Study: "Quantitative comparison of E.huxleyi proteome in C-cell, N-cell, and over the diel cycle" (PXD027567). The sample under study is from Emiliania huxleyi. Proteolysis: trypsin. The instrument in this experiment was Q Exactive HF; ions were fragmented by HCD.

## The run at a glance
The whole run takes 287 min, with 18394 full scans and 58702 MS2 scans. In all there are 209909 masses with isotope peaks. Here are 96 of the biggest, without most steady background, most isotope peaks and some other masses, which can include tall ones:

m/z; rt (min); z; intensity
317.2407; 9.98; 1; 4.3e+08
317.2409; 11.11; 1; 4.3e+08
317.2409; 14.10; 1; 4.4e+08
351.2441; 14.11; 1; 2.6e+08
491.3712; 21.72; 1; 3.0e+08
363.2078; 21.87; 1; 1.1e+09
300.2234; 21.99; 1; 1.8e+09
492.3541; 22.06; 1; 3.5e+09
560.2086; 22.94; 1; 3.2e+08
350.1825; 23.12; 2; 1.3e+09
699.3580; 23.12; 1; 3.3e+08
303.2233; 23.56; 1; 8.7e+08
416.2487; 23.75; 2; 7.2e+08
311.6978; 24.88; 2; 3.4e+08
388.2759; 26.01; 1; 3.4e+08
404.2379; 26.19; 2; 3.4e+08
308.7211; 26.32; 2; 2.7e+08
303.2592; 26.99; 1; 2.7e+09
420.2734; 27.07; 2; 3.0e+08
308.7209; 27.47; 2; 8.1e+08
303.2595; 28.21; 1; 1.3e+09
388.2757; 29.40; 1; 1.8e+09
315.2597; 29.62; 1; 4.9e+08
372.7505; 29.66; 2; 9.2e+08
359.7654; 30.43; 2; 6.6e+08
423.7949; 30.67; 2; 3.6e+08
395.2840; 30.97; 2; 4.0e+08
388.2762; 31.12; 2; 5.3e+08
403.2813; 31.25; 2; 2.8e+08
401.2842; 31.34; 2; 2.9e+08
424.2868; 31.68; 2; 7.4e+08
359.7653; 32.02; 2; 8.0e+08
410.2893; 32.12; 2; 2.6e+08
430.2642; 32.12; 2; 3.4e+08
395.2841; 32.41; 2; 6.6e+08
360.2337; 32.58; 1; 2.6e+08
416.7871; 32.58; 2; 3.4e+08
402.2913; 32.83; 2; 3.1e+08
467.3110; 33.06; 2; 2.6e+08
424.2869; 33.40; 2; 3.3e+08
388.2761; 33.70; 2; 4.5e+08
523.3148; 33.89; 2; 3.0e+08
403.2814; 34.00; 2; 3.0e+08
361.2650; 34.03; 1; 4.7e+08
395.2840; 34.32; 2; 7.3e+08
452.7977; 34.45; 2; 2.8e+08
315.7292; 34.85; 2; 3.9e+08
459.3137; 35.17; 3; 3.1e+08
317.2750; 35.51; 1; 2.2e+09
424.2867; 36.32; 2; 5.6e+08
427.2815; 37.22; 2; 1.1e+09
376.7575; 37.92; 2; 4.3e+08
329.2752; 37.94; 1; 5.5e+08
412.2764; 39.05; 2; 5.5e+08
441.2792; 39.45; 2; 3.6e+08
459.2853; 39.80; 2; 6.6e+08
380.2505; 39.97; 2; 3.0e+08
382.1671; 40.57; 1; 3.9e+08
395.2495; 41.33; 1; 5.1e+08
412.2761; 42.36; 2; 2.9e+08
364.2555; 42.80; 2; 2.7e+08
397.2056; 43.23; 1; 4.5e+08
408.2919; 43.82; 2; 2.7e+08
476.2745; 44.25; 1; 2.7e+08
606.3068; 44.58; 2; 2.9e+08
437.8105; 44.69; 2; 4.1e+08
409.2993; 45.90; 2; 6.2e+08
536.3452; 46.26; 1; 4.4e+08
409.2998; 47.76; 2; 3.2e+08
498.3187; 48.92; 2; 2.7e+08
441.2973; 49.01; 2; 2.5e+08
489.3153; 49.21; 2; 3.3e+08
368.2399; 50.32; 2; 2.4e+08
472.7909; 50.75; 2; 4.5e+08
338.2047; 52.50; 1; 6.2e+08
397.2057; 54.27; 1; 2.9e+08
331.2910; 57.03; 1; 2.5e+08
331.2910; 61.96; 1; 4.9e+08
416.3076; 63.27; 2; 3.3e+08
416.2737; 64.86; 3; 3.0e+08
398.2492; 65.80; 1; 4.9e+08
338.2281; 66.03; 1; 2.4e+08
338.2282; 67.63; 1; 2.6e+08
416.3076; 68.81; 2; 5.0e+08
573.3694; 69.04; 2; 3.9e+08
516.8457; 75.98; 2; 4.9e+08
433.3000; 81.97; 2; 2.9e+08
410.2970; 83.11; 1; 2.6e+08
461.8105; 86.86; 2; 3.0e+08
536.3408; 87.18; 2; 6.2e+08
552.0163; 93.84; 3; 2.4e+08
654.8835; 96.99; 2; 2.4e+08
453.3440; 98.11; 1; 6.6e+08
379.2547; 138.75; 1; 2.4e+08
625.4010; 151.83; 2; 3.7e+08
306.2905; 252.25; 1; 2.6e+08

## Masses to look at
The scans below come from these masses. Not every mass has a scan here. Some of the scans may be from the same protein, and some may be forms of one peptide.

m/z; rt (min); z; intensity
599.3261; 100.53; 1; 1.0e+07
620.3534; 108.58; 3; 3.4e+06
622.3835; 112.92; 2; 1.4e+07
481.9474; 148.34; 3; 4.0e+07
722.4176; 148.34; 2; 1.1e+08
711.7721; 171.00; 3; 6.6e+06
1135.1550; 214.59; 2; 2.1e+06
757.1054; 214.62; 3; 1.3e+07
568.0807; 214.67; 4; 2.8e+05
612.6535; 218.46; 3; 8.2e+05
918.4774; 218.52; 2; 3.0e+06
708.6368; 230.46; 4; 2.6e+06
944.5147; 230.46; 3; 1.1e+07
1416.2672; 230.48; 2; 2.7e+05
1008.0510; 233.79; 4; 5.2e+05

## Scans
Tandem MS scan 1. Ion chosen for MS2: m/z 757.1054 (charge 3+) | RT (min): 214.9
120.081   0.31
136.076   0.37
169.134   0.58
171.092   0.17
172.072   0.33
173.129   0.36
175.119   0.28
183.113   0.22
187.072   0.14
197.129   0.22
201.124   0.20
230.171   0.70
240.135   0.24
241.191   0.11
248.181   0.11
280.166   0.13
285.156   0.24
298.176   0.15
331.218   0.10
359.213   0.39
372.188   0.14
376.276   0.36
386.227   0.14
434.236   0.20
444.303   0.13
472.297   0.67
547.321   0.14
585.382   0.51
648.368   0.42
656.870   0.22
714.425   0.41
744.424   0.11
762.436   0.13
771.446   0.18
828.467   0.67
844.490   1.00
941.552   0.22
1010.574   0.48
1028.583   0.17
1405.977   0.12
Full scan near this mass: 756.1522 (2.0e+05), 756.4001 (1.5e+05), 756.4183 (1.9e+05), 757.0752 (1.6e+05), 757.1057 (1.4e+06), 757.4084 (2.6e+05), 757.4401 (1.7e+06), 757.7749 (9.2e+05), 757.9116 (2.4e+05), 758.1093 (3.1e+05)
Possible peptides:
1) (+229.16)-EIIEGGLSINGLPVTLSATR | 99%
Source protein: Glyceraldehyde 3-phosphate dehydrogenase NAD(P) binding domain-containing protein (EMIHUDRAFT_421124, R1F431)
Fragment assignments:
y1 175.119
y4 434.236
y5 547.321
y6 648.368
y8 844.490
b1 359.213
b2 472.297
b3 585.382
b4 714.425
b5 771.446
b6 828.467
b7 941.552
b8 1028.583
b8-H2O 1010.574
a1 331.218
a2 444.303
internal PV-CO 169.134
internal NG 172.072
internal LS-CO 173.129
internal LS-H2O 183.113
internal EG 187.072
internal PV 197.129
internal LS 201.124
internal PVT-H2O 280.166
internal ING 285.156
internal PVT 298.176
internal SING 372.188
intact tag 230.171

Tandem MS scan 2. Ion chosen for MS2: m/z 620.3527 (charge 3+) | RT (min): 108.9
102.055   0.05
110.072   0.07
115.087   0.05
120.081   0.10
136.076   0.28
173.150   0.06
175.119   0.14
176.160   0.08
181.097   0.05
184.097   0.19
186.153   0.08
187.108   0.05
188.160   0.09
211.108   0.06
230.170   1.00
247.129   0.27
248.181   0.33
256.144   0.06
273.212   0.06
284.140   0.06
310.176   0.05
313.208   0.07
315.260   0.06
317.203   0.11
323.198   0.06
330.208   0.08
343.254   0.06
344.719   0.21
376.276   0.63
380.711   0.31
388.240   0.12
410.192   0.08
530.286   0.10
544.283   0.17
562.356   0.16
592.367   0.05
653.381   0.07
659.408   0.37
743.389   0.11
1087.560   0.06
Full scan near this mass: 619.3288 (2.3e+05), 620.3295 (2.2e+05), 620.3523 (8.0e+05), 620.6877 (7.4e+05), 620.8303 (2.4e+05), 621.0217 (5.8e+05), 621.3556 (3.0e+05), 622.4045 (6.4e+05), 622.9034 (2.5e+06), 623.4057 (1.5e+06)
Possible peptides:
1) (+229.16)-SATRDPTEIPWK(+229.16) | 99%
Source protein: Glyceraldehyde 3-phosphate dehydrogenase NAD(P) binding domain-containing protein (EMIHUDRAFT_421124, R1F431)
Fragment assignments:
y1 376.276
y2 562.356
y3 659.408
y3++ 330.208
b1 317.203
b2 388.240
b4++ 323.198
b5++ 380.711
b8 1087.560
b8++ 544.283
b5-NH3 743.389
E immonium 102.055
intact tag 230.170

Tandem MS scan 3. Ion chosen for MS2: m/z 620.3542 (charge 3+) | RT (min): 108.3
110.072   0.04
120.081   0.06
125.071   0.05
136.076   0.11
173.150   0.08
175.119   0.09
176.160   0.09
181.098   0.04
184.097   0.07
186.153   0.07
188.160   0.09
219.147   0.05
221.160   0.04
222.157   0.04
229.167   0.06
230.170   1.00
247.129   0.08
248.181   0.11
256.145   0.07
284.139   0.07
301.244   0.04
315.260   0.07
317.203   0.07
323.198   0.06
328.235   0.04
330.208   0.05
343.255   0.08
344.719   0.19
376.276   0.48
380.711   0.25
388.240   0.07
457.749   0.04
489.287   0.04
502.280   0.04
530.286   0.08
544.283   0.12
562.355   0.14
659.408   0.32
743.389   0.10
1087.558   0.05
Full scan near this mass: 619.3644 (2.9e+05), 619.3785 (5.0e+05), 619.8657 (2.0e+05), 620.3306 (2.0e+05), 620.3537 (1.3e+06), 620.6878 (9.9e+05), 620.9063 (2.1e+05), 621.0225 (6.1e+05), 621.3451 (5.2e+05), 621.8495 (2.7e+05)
The same precursor as scan 2. Shared peaks include that scan's b4++, b5++, b8, b8++, y1, y2, y3 and y3++.
Possible peptides:
1) (+229.16)-SATRDPTEIPWK(+229.16) | 99%
Source protein: Glyceraldehyde 3-phosphate dehydrogenase NAD(P) binding domain-containing protein (EMIHUDRAFT_421124, R1F431)
Fragment assignments:
y1 376.276
y2 562.355
y3 659.408
y3++ 330.208
b1 317.203
b2 388.240
b3 489.287
b4++ 323.198
b5++ 380.711
b8 1087.558
b8++ 544.283
b5-NH3 743.389
intact tag 230.170

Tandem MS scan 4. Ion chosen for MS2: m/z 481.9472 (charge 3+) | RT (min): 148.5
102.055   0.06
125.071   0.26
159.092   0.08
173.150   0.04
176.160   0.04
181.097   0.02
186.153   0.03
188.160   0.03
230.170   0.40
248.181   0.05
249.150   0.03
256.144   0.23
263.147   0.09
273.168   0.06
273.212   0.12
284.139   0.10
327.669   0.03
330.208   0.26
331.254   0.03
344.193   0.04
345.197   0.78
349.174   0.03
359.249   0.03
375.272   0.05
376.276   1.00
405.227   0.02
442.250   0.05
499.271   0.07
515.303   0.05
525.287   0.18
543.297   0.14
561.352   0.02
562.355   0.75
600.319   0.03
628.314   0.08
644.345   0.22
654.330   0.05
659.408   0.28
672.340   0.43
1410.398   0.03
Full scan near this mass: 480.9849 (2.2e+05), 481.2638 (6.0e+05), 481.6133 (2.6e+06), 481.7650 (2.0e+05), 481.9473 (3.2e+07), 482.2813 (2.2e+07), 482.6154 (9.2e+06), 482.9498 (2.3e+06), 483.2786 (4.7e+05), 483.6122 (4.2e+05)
Compared with scan 2, the neutral mass is about 415.22 Da lighter. The peaks in common include scan 2's y1, y2, y3 and y3++. Moved by the same mass: that scan's b8 to 672.340 (b4 here).
Possible peptides:
1) (+229.16)-DPTEIPWK(+229.16) | 99%
Source protein: Glyceraldehyde 3-phosphate dehydrogenase NAD(P) binding domain-containing protein (EMIHUDRAFT_421124, R1F431)
Fragment assignments:
y1 376.276
y2 562.355
y3 659.408
y3++ 330.208
b1 345.197
b2 442.250
b3 543.297
b4 672.340
y1-NH3 359.249
y2-NH3++ 273.168
b3-H2O 525.287
b4-H2O 654.330
a3 515.303
a4 644.345
internal PW-CO 256.144
internal PW 284.139
E immonium 102.055
W immonium 159.092
intact tag 230.170

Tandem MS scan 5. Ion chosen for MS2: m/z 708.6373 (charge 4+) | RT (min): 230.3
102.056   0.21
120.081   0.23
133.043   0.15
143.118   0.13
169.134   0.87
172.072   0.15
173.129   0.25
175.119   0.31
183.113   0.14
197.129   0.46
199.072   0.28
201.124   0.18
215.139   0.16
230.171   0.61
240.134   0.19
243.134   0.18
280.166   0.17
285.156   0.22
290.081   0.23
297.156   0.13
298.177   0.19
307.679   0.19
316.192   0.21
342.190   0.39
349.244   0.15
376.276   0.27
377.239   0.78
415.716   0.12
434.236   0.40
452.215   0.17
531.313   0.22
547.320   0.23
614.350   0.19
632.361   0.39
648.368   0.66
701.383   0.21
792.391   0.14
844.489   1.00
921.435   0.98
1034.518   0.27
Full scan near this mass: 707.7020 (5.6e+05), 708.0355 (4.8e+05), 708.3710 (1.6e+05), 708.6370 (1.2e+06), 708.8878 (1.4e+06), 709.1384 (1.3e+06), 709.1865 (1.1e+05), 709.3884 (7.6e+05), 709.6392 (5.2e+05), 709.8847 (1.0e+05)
Relative to scan 1, this peptide measures about 562.23 Da heavier. The peaks in common include that scan's y1, y4, y5, y6 and y8. Shifted by that mass: that scan's b1 to 921.435 (b6 here), b2 to 1034.518 (b7 here).
Possible peptides:
1) (+229.16)-FPGTC(+57.02)EIIEGGLSINGLPVTLSATR | 90%
Source protein: Glyceraldehyde 3-phosphate dehydrogenase NAD(P) binding domain-containing protein (EMIHUDRAFT_421124, R1F431)
Fragment assignments:
y1 175.119
y4 434.236
y5 547.320
y6 648.368
y8 844.489
b1 377.239
b3 531.313
b4 632.361
b5 792.391
b6 921.435
b7 1034.518
b4-H2O 614.350
a1 349.244
internal PV-CO 169.134
internal NG 172.072
internal LS-CO 173.129
internal LS-H2O 183.113
internal PV 197.129
internal LS 201.124
internal TL 215.139
internal EI 243.134
internal PVT-H2O 280.166
internal ING 285.156
internal C(+57.02)E 290.081
internal PVT 298.177
E immonium 102.056
F immonium 120.081
C(cam) immonium 133.043
intact tag 230.171

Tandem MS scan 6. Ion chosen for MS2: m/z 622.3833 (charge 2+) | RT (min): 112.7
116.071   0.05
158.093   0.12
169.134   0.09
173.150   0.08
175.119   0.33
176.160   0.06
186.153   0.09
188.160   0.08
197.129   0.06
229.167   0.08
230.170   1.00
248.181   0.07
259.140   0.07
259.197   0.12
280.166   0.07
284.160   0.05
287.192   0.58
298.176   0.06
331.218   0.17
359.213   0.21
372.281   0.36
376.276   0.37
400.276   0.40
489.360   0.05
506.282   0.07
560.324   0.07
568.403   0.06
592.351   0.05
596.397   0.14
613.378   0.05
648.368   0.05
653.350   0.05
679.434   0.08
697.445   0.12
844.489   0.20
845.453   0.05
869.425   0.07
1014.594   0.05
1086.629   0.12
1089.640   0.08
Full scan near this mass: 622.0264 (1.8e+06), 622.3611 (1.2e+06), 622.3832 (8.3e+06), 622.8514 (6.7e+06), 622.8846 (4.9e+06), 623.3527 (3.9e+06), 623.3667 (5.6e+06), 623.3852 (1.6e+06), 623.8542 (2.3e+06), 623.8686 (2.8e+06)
Relative to scan 1, this peptide measures about 1025.54 Da lighter. The peaks in common include scan 1's y1, y6 and y8.
Possible peptides:
1) (+229.16)-GLPVTLSATR | 99%
Source protein: Glyceraldehyde 3-phosphate dehydrogenase NAD(P) binding domain-containing protein (EMIHUDRAFT_421124, R1F431)
Fragment assignments:
y1 175.119
y6 648.368
y8 844.489
b1 287.192
b2 400.276
b4 596.397
b5 697.445
y1-NH3 158.093
y2-NH3 259.140
b5-H2O 679.434
a1 259.197
a2 372.281
a4 568.403
p-H2O++ 613.378
internal PV-CO 169.134
internal PV 197.129
internal PVT-H2O 280.166
internal PVT 298.176
intact tag 230.170

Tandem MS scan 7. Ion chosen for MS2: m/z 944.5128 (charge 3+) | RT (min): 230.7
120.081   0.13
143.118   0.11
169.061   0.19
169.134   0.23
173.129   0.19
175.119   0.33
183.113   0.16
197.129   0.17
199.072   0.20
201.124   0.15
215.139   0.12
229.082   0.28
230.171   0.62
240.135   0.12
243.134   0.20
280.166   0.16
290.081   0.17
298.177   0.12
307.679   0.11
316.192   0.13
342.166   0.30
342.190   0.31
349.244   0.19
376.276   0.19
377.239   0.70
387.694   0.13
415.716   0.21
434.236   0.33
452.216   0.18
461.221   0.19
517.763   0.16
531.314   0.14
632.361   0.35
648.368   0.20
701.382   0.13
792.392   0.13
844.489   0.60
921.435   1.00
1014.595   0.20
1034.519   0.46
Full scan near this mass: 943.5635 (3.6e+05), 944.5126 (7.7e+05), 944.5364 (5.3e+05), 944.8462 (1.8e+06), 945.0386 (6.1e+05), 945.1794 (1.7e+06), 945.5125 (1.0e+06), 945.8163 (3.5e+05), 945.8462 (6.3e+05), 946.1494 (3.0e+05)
Same neutral mass as scan 5, in a different charge state and at about the same time. Recurring here: that scan's b4, b5, b6, b7, y1, y4, y6 and y8.
Possible peptides:
1) (+229.16)-FPGTC(+57.02)EIIEGGLSINGLPVTLSATR | 90%
Source protein: Glyceraldehyde 3-phosphate dehydrogenase NAD(P) binding domain-containing protein (EMIHUDRAFT_421124, R1F431)
Fragment assignments:
y1 175.119
y4 434.236
y6 648.368
y8 844.489
y10 1014.595
b1 377.239
b3 531.314
b4 632.361
b5 792.392
b6 921.435
b7 1034.519
a1 349.244
internal PV-CO 169.134
internal LS-CO 173.129
internal LS-H2O 183.113
internal PV 197.129
internal LS 201.124
internal TL 215.139
internal EI 243.134
internal PVT-H2O 280.166
internal C(+57.02)E 290.081
internal PVT 298.177
F immonium 120.081
intact tag 230.171

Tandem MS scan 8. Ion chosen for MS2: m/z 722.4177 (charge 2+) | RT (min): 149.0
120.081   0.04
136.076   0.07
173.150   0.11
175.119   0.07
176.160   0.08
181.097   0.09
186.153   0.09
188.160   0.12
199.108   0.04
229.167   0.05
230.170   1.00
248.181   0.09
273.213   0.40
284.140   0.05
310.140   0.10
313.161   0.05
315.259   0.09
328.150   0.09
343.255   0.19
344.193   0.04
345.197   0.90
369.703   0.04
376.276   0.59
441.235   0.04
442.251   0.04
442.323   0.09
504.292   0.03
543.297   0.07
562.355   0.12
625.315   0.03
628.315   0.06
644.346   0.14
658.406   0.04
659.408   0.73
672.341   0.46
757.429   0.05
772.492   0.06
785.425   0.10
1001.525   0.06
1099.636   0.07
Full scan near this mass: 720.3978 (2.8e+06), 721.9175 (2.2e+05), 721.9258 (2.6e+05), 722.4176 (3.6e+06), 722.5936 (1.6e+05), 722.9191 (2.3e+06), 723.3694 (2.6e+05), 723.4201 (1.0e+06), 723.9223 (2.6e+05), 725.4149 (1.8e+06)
Same neutral mass as scan 4, at another charge. Recurring here: that scan's b1, b2, b3, b4, y1, y2 and y3.
Possible peptides:
1) (+229.16)-DPTEIPWK(+229.16) | 99%
Source protein: Glyceraldehyde 3-phosphate dehydrogenase NAD(P) binding domain-containing protein (EMIHUDRAFT_421124, R1F431)
Fragment assignments:
y1 376.276
y2 562.355
y3 659.408
y4 772.492
y7 1099.636
b1 345.197
b2 442.251
b3 543.297
b4 672.341
b5 785.425
a4 644.346
a5 757.429
internal PT-H2O 181.097
internal PT 199.108
internal PW 284.140
internal PTE-H2O 310.140
internal PTE 328.150
internal PTEI 441.235
intact tag 230.170

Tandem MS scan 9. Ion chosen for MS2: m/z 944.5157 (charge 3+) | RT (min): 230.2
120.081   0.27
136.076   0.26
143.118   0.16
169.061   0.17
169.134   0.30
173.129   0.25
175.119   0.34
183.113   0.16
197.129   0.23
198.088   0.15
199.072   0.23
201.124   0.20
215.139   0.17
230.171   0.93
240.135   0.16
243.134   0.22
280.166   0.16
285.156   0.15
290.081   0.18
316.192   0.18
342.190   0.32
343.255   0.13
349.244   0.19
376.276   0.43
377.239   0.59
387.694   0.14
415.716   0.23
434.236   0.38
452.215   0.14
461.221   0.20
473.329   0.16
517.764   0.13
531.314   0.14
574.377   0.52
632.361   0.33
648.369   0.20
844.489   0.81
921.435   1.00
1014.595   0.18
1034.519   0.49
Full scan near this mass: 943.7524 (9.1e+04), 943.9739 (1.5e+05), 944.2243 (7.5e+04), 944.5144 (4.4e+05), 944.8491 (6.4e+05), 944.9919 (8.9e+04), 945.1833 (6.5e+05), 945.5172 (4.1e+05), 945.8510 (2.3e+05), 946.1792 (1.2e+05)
The same neutral mass as scan 5, at another charge and at about the same time. Shared peaks include scan 5's b3, b4, b6, b7, y1, y4, y6 and y8.
Possible peptides:
1) (+229.16)-FPGTC(+57.02)EIIEGGLSINGLPVTLSATR | 90%
Source protein: Glyceraldehyde 3-phosphate dehydrogenase NAD(P) binding domain-containing protein (EMIHUDRAFT_421124, R1F431)
Fragment assignments:
y1 175.119
y4 434.236
y6 648.369
y8 844.489
y10 1014.595
b1 377.239
b3 531.314
b4 632.361
b6 921.435
b7 1034.519
a1 349.244
internal PV-CO 169.134
internal LS-CO 173.129
internal LS-H2O 183.113
internal PV 197.129
internal LS 201.124
internal TL 215.139
internal EI 243.134
internal ING 285.156
internal C(+57.02)E 290.081
F immonium 120.081
intact tag 230.171

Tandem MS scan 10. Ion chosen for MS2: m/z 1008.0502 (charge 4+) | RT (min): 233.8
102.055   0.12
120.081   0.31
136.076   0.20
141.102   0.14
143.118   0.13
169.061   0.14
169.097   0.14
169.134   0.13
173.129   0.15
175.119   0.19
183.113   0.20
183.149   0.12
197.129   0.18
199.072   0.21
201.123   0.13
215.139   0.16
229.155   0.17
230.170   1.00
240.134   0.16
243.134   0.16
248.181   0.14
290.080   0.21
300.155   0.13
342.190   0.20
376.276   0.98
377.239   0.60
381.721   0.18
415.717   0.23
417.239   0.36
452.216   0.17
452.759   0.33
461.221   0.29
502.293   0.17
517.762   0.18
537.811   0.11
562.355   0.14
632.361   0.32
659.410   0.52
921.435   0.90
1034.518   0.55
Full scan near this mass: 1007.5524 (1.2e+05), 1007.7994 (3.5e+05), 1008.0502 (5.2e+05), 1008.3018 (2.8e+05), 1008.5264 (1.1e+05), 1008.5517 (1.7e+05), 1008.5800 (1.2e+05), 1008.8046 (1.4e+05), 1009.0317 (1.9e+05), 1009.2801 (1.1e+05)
Possible peptides:
1) (+229.16)-FPGTC(+57.02)EIIEGGLSINGLPVTLSATRDPTEIPWK(+229.16) via the M+2 peak | 60%
Source protein: Glyceraldehyde 3-phosphate dehydrogenase NAD(P) binding domain-containing protein (EMIHUDRAFT_421124, R1F431), if the peptide is right
Fragment assignments:
y1 376.276
y2 562.355
y3 659.410
b1 377.239
b4 632.361
b6 921.435
b7 1034.518
internal IEG 300.155
E immonium 102.055
F immonium 120.081
intact tag 230.170

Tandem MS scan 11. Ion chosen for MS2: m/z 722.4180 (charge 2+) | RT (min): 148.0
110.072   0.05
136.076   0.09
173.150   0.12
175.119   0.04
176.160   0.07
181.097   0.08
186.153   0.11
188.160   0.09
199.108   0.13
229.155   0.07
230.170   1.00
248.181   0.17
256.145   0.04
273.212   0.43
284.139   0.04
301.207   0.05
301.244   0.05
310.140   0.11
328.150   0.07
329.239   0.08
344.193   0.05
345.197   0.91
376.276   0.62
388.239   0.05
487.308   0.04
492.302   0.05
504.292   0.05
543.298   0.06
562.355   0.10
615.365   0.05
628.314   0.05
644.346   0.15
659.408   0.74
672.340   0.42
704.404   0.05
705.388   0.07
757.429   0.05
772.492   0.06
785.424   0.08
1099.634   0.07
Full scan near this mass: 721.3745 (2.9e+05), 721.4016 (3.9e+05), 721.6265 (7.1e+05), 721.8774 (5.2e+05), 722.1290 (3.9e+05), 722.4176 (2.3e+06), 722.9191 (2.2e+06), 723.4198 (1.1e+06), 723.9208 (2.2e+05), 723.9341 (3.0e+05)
The same precursor as scan 8. The peaks in common include scan 8's b3, b4, b5, y1, y2, y3, y4 and y7.
Possible peptides:
1) (+229.16)-DPTEIPWK(+229.16) | 99%
Source protein: Glyceraldehyde 3-phosphate dehydrogenase NAD(P) binding domain-containing protein (EMIHUDRAFT_421124, R1F431)
Fragment assignments:
y1 376.276
y2 562.355
y3 659.408
y4 772.492
y7 1099.634
b1 345.197
b3 543.298
b4 672.340
b5 785.424
a4 644.346
a5 757.429
internal PT-H2O 181.097
internal PT 199.108
internal PW-CO 256.145
internal PW 284.139
internal PTE-H2O 310.140
internal PTE 328.150
intact tag 230.170

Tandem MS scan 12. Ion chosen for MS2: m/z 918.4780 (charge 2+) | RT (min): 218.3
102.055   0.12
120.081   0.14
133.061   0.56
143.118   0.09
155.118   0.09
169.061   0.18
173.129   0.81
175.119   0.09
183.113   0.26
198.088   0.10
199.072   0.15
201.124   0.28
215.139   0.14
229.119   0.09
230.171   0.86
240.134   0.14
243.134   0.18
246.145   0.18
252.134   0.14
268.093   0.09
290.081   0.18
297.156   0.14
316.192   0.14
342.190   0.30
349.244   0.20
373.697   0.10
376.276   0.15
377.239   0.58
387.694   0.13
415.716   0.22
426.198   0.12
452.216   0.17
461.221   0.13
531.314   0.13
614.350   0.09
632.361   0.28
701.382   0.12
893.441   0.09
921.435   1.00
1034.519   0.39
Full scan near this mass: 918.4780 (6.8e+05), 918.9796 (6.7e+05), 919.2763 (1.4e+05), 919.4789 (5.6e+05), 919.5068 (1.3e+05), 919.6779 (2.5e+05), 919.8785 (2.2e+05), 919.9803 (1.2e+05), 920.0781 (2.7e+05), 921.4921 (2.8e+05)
Relative to scan 7, this peptide measures about 995.58 Da lighter. Recurring here: scan 7's b1, b3, b4, b6 and b7.
Possible peptides:
1) (+229.16)-FPGTC(+57.02)EIIEGGLSIN | 99%
Source protein: Glyceraldehyde 3-phosphate dehydrogenase NAD(P) binding domain-containing protein (EMIHUDRAFT_421124, R1F431)
Fragment assignments:
y1 133.061
y2 246.145
b1 377.239
b3 531.314
b4 632.361
b6 921.435
b7 1034.519
y2-NH3 229.119
b4-H2O 614.350
a1 349.244
a6 893.441
E immonium 102.055
F immonium 120.081
intact tag 230.171

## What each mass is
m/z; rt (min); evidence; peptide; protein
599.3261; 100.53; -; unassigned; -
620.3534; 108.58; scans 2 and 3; (+229.16)-SATRDPTEIPWK(+229.16); Glyceraldehyde 3-phosphate dehydrogenase NAD(P) binding domain-containing protein (R1F431)
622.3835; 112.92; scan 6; (+229.16)-GLPVTLSATR; Glyceraldehyde 3-phosphate dehydrogenase NAD(P) binding domain-containing protein (R1F431)
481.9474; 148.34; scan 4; (+229.16)-DPTEIPWK(+229.16); Glyceraldehyde 3-phosphate dehydrogenase NAD(P) binding domain-containing protein (R1F431)
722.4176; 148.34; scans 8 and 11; (+229.16)-DPTEIPWK(+229.16); Glyceraldehyde 3-phosphate dehydrogenase NAD(P) binding domain-containing protein (R1F431)
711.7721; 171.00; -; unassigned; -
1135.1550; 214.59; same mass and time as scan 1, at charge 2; (+229.16)-EIIEGGLSINGLPVTLSATR; Glyceraldehyde 3-phosphate dehydrogenase NAD(P) binding domain-containing protein (R1F431)
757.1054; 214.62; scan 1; (+229.16)-EIIEGGLSINGLPVTLSATR; Glyceraldehyde 3-phosphate dehydrogenase NAD(P) binding domain-containing protein (R1F431)
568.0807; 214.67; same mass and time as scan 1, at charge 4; (+229.16)-EIIEGGLSINGLPVTLSATR; Glyceraldehyde 3-phosphate dehydrogenase NAD(P) binding domain-containing protein (R1F431)
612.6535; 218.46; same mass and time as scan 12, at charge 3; (+229.16)-FPGTC(+57.02)EIIEGGLSIN; Glyceraldehyde 3-phosphate dehydrogenase NAD(P) binding domain-containing protein (R1F431)
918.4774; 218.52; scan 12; (+229.16)-FPGTC(+57.02)EIIEGGLSIN; Glyceraldehyde 3-phosphate dehydrogenase NAD(P) binding domain-containing protein (R1F431)
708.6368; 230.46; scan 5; (+229.16)-FPGTC(+57.02)EIIEGGLSINGLPVTLSATR; Glyceraldehyde 3-phosphate dehydrogenase NAD(P) binding domain-containing protein (R1F431)
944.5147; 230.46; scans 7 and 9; (+229.16)-FPGTC(+57.02)EIIEGGLSINGLPVTLSATR; Glyceraldehyde 3-phosphate dehydrogenase NAD(P) binding domain-containing protein (R1F431)
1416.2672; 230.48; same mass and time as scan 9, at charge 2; (+229.16)-FPGTC(+57.02)EIIEGGLSINGLPVTLSATR; Glyceraldehyde 3-phosphate dehydrogenase NAD(P) binding domain-containing protein (R1F431)
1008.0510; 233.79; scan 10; (+229.16)-FPGTC(+57.02)EIIEGGLSINGLPVTLSATRDPTEIPWK(+229.16) via the M+2 peak (uncertain); Glyceraldehyde 3-phosphate dehydrogenase NAD(P) binding domain-containing protein (R1F431), if the peptide is right

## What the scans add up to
- Scans 1, 2, 3, 4, 5, 6, 7, 8, 9, 11 and 12: 6 peptides of Glyceraldehyde 3-phosphate dehydrogenase NAD(P) binding domain-containing protein (EMIHUDRAFT_421124, R1F431). These scans cover residues 77-109 of its 339 residues. Scan 10 may belong here too.